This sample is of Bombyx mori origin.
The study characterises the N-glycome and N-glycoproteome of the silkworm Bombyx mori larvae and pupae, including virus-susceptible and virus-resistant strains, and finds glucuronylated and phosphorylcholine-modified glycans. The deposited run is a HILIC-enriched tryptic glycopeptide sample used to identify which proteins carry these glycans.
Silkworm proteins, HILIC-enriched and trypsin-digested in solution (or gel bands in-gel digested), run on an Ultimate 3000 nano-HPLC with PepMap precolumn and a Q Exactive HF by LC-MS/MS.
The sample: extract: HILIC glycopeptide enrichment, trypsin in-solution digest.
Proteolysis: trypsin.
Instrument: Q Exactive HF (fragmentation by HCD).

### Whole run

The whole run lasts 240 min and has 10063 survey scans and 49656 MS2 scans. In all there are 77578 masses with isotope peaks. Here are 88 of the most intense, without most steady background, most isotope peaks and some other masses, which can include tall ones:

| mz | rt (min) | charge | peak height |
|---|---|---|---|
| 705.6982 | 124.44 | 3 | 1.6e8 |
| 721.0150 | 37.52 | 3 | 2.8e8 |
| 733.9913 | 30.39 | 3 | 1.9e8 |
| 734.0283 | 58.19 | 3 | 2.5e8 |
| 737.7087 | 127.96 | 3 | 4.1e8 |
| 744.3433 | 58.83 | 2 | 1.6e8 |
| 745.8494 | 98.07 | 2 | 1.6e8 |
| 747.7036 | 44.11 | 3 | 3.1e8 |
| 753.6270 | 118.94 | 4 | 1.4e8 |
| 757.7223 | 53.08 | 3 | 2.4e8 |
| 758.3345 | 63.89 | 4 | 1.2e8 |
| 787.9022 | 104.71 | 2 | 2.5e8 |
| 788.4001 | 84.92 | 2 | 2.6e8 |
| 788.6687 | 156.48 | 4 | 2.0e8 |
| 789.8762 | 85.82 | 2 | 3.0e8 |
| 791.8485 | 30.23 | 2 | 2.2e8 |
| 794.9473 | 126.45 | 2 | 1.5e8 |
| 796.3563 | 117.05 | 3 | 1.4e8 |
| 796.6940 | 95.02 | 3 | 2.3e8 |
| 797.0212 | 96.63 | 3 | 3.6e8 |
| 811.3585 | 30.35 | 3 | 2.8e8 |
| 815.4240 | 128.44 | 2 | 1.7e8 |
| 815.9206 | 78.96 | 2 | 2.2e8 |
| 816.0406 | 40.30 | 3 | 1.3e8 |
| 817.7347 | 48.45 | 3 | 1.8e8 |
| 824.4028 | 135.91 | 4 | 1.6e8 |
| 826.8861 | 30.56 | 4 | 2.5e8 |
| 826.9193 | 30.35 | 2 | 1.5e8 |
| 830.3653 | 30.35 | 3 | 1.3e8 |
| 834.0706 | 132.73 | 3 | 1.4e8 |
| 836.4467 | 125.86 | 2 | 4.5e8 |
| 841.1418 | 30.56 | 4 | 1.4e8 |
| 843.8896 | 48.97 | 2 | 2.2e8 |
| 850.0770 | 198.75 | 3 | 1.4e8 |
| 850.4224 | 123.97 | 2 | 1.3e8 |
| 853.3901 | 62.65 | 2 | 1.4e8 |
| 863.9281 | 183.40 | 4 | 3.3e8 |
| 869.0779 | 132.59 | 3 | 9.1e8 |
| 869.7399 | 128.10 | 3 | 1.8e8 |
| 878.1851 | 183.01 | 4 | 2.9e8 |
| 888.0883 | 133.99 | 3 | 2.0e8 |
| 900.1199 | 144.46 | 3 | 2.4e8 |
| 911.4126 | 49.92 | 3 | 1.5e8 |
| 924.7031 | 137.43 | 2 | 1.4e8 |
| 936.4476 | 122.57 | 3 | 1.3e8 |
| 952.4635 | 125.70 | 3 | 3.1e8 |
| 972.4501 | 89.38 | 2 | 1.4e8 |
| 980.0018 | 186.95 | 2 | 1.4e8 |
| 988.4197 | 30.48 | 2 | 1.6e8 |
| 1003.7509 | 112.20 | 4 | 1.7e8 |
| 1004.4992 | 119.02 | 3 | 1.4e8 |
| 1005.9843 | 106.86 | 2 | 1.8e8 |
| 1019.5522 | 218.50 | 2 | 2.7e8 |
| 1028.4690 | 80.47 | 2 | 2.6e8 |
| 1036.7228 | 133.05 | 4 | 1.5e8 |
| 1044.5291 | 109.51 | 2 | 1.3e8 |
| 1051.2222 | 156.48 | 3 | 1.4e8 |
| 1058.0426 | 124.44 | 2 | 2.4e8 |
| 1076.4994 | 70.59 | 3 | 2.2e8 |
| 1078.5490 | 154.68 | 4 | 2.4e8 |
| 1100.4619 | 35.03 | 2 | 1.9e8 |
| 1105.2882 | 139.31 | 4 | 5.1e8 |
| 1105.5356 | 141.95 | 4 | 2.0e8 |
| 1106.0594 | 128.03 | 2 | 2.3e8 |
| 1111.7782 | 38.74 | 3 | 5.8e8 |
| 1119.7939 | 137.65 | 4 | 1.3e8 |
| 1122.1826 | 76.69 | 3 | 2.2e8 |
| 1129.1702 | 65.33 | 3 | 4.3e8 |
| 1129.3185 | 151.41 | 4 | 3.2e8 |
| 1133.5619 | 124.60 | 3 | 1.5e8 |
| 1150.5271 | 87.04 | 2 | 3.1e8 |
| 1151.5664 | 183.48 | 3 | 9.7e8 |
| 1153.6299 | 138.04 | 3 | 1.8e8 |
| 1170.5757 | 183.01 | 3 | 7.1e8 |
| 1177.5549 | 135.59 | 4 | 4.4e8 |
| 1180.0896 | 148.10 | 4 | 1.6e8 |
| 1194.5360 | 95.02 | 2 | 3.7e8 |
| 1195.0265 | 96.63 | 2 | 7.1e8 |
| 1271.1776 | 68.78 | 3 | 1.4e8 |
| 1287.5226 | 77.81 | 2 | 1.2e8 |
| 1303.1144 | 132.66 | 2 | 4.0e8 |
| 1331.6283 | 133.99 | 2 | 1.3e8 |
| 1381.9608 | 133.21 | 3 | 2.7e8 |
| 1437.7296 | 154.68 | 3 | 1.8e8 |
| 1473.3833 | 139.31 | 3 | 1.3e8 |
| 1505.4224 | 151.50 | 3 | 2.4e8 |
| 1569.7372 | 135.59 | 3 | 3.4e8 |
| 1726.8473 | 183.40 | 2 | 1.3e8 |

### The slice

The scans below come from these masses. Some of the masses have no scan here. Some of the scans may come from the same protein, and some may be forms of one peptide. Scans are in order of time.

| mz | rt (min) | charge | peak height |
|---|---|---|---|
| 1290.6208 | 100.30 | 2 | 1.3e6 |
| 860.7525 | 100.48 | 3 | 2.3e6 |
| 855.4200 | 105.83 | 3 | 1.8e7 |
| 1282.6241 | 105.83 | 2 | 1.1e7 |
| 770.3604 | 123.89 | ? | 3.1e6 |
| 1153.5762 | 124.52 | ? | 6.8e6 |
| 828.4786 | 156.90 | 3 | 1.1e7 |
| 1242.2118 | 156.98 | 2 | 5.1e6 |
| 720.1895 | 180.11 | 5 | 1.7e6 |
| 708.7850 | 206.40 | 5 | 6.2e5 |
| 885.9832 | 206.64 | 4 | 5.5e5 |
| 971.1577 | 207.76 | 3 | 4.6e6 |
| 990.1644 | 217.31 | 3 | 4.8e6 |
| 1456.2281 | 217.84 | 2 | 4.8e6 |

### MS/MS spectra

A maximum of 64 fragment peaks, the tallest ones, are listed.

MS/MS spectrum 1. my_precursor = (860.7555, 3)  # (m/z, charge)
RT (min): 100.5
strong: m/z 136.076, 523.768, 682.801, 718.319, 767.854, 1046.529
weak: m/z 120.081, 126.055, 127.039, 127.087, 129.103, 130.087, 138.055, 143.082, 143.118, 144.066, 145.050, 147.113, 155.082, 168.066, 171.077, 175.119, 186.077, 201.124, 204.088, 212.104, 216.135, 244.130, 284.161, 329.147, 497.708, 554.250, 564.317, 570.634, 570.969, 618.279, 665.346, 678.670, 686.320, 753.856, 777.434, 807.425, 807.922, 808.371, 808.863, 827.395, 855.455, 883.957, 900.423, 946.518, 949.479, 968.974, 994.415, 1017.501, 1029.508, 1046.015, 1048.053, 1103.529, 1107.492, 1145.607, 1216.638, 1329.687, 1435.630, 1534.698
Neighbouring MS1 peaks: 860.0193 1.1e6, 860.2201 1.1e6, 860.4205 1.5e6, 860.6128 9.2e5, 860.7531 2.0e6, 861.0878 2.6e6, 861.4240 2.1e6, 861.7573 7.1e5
Candidate: (cam)-SVEM(ox)HHEALQEAVPGDNVGFNVK
Reliability: tentative
Runners-up: SVEM(ox)H(cam)HEALQEAVPGDNVGFNVK, speculative; SVEM(ox)HH(cam)EALQEAVPGDNVGFNVK, speculative
These differ only in where the modification sits.
Peak annotations, assuming the first:
- 120.081: Imm-F
- 127.087: PG-CO internal
- 129.103: y1-H2O
- 130.087: y1-NH3
- 147.113: y1
- 155.082: PG internal
- 216.135: a2
- 244.130: b2
- 329.147: QEA internal
- 497.708: b8++
- 523.768: y10++
- 554.250: b9++
- 564.317: y5
- 618.279: b10++
- 682.801: b11++
- 718.319: b12++
- 767.854: b13++
- 777.434: y7
- 949.479: y9
- 994.415: b8
- 1029.508: y10-NH3
- 1046.529: y10
- 1107.492: b9
- 1145.607: y11
- 1216.638: y12
- 1435.630: b12
- 1534.698: b13

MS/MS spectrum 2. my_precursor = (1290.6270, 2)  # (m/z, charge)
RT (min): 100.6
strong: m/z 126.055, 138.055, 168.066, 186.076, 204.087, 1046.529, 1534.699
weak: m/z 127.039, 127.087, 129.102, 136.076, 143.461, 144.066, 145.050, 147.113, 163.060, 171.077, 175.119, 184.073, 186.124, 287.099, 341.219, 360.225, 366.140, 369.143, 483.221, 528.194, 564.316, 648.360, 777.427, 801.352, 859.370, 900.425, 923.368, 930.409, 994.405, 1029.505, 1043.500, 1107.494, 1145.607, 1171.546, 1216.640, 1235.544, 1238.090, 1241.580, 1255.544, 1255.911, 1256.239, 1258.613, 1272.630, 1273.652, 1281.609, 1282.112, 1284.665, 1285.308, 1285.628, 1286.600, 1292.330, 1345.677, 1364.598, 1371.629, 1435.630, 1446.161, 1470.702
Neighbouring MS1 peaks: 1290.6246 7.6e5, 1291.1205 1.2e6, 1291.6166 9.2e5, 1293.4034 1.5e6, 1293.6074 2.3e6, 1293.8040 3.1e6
Candidate: SVEM(ox)H(cam)HEALQEAVPGDNVGFNVK
Reliability: speculative
Runners-up: SVEM(ox)HH(cam)EALQEAVPGDNVGFNVK, speculative
These differ only in where the modification sits.
Peak annotations, assuming the first:
- 129.102: y1-H2O
- 147.113: y1
- 287.099: GDN internal
- 360.225: y3
- 483.221: PGDNV internal
- 564.316: y5
- 777.427: y7
- 859.370: b7-CH4SO
- 923.368: b7
- 930.409: b8-CH4SO
- 994.405: b8
- 1029.505: y10-NH3
- 1043.500: b9-CH4SO
- 1046.529: y10
- 1107.494: b9
- 1145.607: y11
- 1171.546: b10-CH4SO
- 1216.640: y12
- 1235.544: b10
- 1238.090: y22-H2O++
- 1258.613: parent-CH4SO++
- 1281.609: parent-H2O++
- 1282.112: parent-NH3++
- 1345.677: y13
- 1364.598: b11
- 1371.629: b12-CH4SO
- 1435.630: b12
- 1470.702: b13-CH4SO
- 1534.699: b13

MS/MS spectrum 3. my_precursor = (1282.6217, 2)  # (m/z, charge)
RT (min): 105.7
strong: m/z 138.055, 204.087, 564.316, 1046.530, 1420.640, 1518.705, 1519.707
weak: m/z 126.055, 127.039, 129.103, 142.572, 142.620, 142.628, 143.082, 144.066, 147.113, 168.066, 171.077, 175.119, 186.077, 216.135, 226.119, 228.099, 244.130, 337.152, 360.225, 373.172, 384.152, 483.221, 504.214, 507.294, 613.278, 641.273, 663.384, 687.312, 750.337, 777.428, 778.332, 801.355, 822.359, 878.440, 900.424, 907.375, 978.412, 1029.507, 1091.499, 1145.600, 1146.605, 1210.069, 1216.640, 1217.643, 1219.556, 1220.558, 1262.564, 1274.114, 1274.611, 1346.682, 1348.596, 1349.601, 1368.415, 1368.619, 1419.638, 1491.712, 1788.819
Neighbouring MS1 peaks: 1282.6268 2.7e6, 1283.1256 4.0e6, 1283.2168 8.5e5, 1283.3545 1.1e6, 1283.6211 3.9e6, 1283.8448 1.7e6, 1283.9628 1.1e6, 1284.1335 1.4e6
Candidate: (cam)-SVEMHHEALQEAVPGDNVGFNVK
Reliability: fair
Peak annotations:
- 129.103: y1-H2O
- 147.113: y1
- 216.135: a2
- 226.119: b2-H2O
- 244.130: b2
- 360.225: y3
- 373.172: b3
- 384.152: PGDN internal
- 483.221: PGDNV internal
- 504.214: b4
- 507.294: y4
- 564.316: y5
- 613.278: a5
- 641.273: b5
- 663.384: y6
- 750.337: a6
- 777.428: y7
- 778.332: b6
- 907.375: b7
- 978.412: b8
- 1029.507: y10-NH3
- 1046.530: y10
- 1091.499: b9
- 1145.600: y11
- 1146.605: y11 M+1
- 1216.640: y12
- 1217.643: y12 M+1
- 1219.556: b10
- 1220.558: b10 M+1
- 1274.114: parent-NH3++
- 1274.611: parent-NH3++ M+1
- 1348.596: b11
- 1349.601: b11 M+1
- 1419.638: b12
- 1420.640: b12 M+1
- 1518.705: b13
- 1519.707: b13 M+1

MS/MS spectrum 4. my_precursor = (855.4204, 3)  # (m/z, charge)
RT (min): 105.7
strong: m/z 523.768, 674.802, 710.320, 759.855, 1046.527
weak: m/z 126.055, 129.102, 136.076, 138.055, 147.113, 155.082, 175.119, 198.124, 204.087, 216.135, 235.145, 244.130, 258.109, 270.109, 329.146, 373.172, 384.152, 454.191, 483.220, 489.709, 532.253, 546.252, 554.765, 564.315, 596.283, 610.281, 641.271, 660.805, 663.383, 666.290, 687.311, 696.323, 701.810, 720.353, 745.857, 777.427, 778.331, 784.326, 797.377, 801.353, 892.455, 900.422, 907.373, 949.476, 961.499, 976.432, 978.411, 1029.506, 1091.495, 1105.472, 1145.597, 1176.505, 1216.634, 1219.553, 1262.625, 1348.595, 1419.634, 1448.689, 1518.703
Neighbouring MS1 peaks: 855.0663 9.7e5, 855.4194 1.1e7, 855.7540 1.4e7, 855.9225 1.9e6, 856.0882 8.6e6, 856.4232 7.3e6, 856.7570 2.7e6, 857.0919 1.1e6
Candidate: (cam)-SVEMHHEALQEAVPGDNVGFNVK
Reliability: fair
Peak annotations:
- 129.102: y1-H2O
- 147.113: y1
- 155.082: PG internal
- 216.135: a2
- 244.130: b2
- 258.109: QE internal
- 270.109: PGD internal
- 329.146: QEA internal
- 373.172: b3
- 384.152: PGDN internal
- 454.191: b7++
- 483.220: PGDNV internal
- 489.709: b8++
- 523.768: y10++
- 546.252: b9++
- 564.315: y5
- 610.281: b10++
- 641.271: b5
- 663.383: y6
- 666.290: b11-NH3++
- 674.802: b11++
- 701.810: b12-NH3++
- 710.320: b12++
- 759.855: b13++
- 777.427: y7
- 778.331: b6
- 892.455: y8
- 907.373: b7
- 949.476: y9
- 978.411: b8
- 1029.506: y10-NH3
- 1046.527: y10
- 1091.495: b9
- 1145.597: y11
- 1216.634: y12
- 1219.553: b10
- 1348.595: b11
- 1419.634: b12
- 1518.703: b13

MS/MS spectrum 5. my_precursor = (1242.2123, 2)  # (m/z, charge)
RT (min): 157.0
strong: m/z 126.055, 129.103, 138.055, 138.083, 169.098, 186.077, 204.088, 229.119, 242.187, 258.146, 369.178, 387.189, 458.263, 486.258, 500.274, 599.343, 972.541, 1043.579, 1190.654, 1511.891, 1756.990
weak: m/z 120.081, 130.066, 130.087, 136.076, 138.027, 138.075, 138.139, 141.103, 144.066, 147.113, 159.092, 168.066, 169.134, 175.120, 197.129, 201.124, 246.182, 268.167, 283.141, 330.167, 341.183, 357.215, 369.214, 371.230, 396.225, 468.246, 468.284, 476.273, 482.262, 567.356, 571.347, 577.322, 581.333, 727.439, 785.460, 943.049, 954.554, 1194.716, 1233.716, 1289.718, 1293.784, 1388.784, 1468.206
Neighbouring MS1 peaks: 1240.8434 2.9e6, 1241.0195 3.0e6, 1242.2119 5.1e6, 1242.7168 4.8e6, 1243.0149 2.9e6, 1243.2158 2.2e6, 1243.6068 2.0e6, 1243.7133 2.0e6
Candidate: VETGVLKPGTIVVFAPANITTEVK
Reliability: firm
Peak annotations:
- 120.081: Imm-F
- 129.103: y1-H2O
- 130.087: y1-NH3
- 141.103: AP-CO internal
- 147.113: y1
- 169.098: AP internal
- 201.124: a2
- 229.119: b2
- 242.187: LK internal
- 246.182: y2
- 258.146: TGV internal
- 283.141: PAN internal
- 330.167: b3
- 357.215: y3-H2O
- 369.178: b4-H2O
- 369.214: PGTI internal
- 371.230: TGVL internal
- 387.189: b4
- 396.225: PANI internal
- 458.263: y4-H2O
- 468.246: b5-H2O
- 468.284: PGTIV internal
- 476.273: y4
- 486.258: b5
- 567.356: PGTIVV internal
- 571.347: a6
- 577.322: y5
- 581.333: b6-H2O
- 599.343: b6
- 727.439: b7
- 943.049: y18++
- 972.541: y9
- 1043.579: y10
- 1190.654: y11
- 1194.716: b12
- 1289.718: y12
- 1293.784: b13
- 1388.784: y13
- 1511.891: b15
- 1756.990: y17

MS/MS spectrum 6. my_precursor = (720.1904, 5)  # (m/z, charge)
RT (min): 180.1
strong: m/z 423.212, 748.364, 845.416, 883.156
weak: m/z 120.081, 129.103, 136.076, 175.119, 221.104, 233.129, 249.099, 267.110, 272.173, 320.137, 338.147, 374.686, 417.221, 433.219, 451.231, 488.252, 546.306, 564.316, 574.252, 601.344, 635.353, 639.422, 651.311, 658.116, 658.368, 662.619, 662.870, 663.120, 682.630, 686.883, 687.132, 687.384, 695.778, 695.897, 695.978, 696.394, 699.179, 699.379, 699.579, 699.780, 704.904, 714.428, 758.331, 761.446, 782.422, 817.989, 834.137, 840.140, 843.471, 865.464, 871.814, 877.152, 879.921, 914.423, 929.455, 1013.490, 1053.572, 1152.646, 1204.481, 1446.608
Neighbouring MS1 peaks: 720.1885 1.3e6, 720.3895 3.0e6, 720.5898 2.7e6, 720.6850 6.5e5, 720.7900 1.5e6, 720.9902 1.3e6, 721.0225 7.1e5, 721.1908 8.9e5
Candidate: no confident match

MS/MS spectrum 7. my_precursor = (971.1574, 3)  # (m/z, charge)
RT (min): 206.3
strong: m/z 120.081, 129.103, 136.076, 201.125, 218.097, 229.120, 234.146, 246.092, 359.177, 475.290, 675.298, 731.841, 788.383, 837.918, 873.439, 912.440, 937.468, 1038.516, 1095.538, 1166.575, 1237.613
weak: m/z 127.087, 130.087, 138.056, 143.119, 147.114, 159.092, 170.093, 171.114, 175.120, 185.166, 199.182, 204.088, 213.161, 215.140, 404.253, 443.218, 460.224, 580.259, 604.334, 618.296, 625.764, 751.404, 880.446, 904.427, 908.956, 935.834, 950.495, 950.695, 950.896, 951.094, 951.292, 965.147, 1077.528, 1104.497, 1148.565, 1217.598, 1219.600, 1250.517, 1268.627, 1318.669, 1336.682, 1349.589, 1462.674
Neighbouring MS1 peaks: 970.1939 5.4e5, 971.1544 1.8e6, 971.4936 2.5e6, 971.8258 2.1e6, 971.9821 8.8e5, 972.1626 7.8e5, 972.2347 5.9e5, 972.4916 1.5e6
Candidate: NMITGTSQADC(cam)AVLIVAAGTGEFEAGISK
Reliability: firm
Peak annotations:
- 120.081: Imm-F
- 129.103: y1-H2O
- 130.087: y1-NH3
- 143.119: AV-CO internal
- 147.114: y1
- 171.114: AV internal
- 185.166: VL-CO internal
- 201.125: IS internal
- 213.161: VL internal
- 215.140: IT internal
- 218.097: a2
- 234.146: y2
- 246.092: b2
- 359.177: b3
- 404.253: y4
- 460.224: b4
- 475.290: y5
- 604.334: y6
- 618.296: b6
- 751.404: y7
- 880.446: y8
- 904.427: b9
- 937.468: y9
- 965.147: parent-H2O+++
- 1038.516: y10
- 1077.528: y11-H2O
- 1095.538: y11
- 1148.565: y12-H2O
- 1166.575: y12
- 1217.598: y25-H2O++
- 1219.600: y13-H2O
- 1237.613: y13
- 1250.517: b12
- 1268.627: y26-NH3++
- 1318.669: y14-H2O
- 1336.682: y14
- 1349.589: b13
- 1462.674: b14

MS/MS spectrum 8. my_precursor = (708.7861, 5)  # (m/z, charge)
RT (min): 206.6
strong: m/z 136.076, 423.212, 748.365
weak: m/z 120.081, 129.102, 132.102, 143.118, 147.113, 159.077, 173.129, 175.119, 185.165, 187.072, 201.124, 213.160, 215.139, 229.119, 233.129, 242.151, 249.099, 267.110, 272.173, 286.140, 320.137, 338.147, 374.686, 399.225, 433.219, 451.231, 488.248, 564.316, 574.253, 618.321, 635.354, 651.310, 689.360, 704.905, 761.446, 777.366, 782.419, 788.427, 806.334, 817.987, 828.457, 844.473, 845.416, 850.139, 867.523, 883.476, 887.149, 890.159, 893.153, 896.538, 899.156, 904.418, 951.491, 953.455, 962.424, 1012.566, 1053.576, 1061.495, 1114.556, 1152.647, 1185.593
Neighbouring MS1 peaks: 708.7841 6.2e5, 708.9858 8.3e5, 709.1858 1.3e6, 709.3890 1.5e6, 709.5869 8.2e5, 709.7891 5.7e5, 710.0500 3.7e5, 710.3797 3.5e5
Candidate: EHALLAFTLGVKQLIVGVNKMDSTEPPYSEPR
Reliability: firm
Peak annotations:
- 120.081: Imm-F
- 136.076: Imm-Y
- 175.119: y1
- 185.165: IV-CO internal
- 213.160: IV internal
- 215.139: TL internal
- 242.151: QL internal
- 249.099: b2-H2O
- 267.110: b2
- 272.173: y2
- 320.137: b3-H2O
- 338.147: b3
- 374.686: y6++
- 423.212: y7++
- 433.219: b4-H2O
- 451.231: b4
- 488.248: y4
- 564.316: b5
- 574.253: PPYSE internal
- 635.354: b6
- 651.310: y5
- 704.905: b13++
- 748.365: y6
- 761.446: b14++
- 782.419: b7
- 817.987: b15++
- 845.416: y7
- 867.523: b16++
- 883.476: b8
- 899.156: b25+++
- 953.455: y17++
- 1053.576: b10
- 1152.647: b11

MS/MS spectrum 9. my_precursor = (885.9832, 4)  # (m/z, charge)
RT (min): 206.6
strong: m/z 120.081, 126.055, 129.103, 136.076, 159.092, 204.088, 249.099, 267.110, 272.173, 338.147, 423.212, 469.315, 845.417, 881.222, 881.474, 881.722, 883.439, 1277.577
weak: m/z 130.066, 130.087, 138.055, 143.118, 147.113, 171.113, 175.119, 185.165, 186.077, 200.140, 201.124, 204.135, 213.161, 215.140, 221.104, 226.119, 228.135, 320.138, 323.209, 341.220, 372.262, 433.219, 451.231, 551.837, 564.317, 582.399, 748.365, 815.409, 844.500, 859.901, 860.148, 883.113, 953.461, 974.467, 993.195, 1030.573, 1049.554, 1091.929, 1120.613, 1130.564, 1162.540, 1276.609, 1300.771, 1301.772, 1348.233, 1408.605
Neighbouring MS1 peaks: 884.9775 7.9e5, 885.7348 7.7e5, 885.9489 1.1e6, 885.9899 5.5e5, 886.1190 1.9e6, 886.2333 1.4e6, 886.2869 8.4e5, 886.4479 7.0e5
Candidate: EHALLAFTLGVKQLIVGVNKMDSTEPPYSEPR with an M+1 precursor
Reliability: good
Peak annotations:
- 120.081: Imm-F
- 136.076: Imm-Y
- 143.118: LG-CO internal
- 171.113: LG internal
- 175.119: y1
- 185.165: IV-CO internal
- 213.161: IV internal
- 215.140: TL internal
- 226.119: b4++
- 249.099: b2-H2O
- 267.110: b2
- 272.173: y2
- 320.138: b3-H2O
- 338.147: b3
- 423.212: y7++
- 433.219: b4-H2O
- 451.231: b4
- 469.315: VKQL internal
- 564.317: b5
- 748.365: y6
- 845.417: y7
- 881.222: parent-H2O++++
- 881.474: parent-NH3++++
- 881.722: parent-NH3++++ M+1
- 953.461: y17++
- 974.467: y8
- 1091.929: y30+++
- 1130.564: y20++
- 1162.540: y10
- 1277.577: y11
- 1348.233: b25++
- 1408.605: y12

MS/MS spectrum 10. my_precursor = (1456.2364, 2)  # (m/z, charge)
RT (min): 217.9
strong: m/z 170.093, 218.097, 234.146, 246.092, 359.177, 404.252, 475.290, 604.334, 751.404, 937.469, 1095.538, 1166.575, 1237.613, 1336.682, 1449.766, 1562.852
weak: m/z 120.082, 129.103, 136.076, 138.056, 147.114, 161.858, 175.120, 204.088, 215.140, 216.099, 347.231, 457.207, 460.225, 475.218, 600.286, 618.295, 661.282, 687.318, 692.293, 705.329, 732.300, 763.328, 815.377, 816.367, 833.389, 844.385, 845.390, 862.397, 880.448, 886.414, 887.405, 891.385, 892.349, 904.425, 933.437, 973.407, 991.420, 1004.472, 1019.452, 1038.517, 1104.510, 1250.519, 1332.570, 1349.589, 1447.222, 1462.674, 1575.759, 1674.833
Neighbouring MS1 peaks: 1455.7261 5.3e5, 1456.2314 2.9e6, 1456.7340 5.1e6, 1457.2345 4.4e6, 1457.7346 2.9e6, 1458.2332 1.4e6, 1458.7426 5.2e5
Same neutral mass as scan 7, in a different charge state, but 12 min later. The peaks in common include that scan's y7, y8, y9, y10, y11, y12, y13 and y14.
Candidate: NMITGTSQADC(cam)AVLIVAAGTGEFEAGISK
Reliability: firm
Peak annotations:
- 120.082: Imm-F
- 129.103: y1-H2O
- 147.114: y1
- 215.140: IT internal
- 216.099: SQ internal
- 218.097: a2
- 234.146: y2
- 246.092: b2
- 347.231: y3
- 359.177: b3
- 404.252: y4
- 460.225: b4
- 475.290: y5
- 600.286: b6-H2O
- 604.334: y6
- 618.295: b6
- 687.318: b7-H2O
- 705.329: b7
- 751.404: y7
- 815.377: b8-H2O
- 816.367: b8-NH3
- 833.389: b8
- 880.448: y8
- 886.414: b9-H2O
- 887.405: b9-NH3
- 904.425: b9
- 937.469: y9
- 1019.452: b10
- 1038.517: y10
- 1095.538: y11
- 1166.575: y12
- 1237.613: y13
- 1250.519: b12
- 1332.570: b13-NH3
- 1336.682: y14
- 1349.589: b13
- 1447.222: parent-H2O++
- 1449.766: y15
- 1462.674: b14
- 1562.852: y16
- 1575.759: b15
- 1674.833: b16

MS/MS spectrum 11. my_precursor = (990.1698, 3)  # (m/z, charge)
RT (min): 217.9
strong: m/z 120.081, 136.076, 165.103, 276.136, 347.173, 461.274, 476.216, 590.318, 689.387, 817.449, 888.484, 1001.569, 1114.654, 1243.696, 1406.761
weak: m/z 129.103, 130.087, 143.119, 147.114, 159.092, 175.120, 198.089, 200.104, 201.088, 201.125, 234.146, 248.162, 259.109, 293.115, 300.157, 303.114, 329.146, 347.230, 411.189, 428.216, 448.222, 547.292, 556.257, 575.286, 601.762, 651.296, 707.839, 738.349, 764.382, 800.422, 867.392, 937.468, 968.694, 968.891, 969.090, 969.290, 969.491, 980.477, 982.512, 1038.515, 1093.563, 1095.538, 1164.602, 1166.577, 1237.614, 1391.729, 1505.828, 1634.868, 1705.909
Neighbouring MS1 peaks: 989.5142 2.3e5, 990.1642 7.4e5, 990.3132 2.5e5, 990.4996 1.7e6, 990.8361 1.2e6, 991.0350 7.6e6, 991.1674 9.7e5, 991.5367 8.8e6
Candidate: (cam)-NMITGTSQADC(cam)AVLIVAAGTGEFEAGISK
Reliability: speculative
Peak annotations:
- 120.081: Imm-F
- 129.103: y1-H2O
- 130.087: y1-NH3
- 147.114: y1
- 200.104: AAG internal
- 234.146: y2
- 303.114: b2
- 347.230: y3
- 556.257: b5-H2O
- 937.468: y9
- 1038.515: y10
- 1095.538: y11
- 1166.577: y12
- 1237.614: y13

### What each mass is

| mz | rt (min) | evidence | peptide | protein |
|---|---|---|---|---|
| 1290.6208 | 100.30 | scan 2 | SVEM(ox)H(cam)HEALQEAVPGDNVGFNVK (only a guess) | Elongation factor 1-alpha (P29520), if the peptide is right |
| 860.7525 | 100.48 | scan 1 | (cam)-SVEM(ox)HHEALQEAVPGDNVGFNVK (only a guess) | Elongation factor 1-alpha (P29520), if the peptide is right |
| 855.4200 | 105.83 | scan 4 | (cam)-SVEMHHEALQEAVPGDNVGFNVK (uncertain) | Elongation factor 1-alpha (P29520), if the peptide is right |
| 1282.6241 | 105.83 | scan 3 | (cam)-SVEMHHEALQEAVPGDNVGFNVK (uncertain) | Elongation factor 1-alpha (P29520), if the peptide is right |
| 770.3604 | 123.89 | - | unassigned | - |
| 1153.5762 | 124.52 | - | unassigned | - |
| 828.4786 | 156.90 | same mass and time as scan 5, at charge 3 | VETGVLKPGTIVVFAPANITTEVK | Elongation factor 1-alpha (P29520) |
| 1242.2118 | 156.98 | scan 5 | VETGVLKPGTIVVFAPANITTEVK | Elongation factor 1-alpha (P29520) |
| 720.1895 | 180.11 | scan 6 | unassigned | - |
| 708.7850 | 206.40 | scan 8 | EHALLAFTLGVKQLIVGVNKMDSTEPPYSEPR | Elongation factor 1-alpha (P29520) |
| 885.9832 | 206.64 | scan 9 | EHALLAFTLGVKQLIVGVNKMDSTEPPYSEPR with an M+1 precursor | Elongation factor 1-alpha (P29520) |
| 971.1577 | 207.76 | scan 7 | NMITGTSQADC(cam)AVLIVAAGTGEFEAGISK | Elongation factor 1-alpha (P29520) |
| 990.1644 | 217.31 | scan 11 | (cam)-NMITGTSQADC(cam)AVLIVAAGTGEFEAGISK (only a guess) | Elongation factor 1-alpha (P29520), if the peptide is right |
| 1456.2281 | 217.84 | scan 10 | NMITGTSQADC(cam)AVLIVAAGTGEFEAGISK | Elongation factor 1-alpha (P29520) |

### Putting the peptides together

- Scans 5, 7, 8, 9 and 10: 3 peptides of Elongation factor 1-alpha (P29520). These scans cover residues 101-129, 135-166 and 267-290 of its 463 residues. Scans 1, 2, 3, 4 and 11 may belong here too.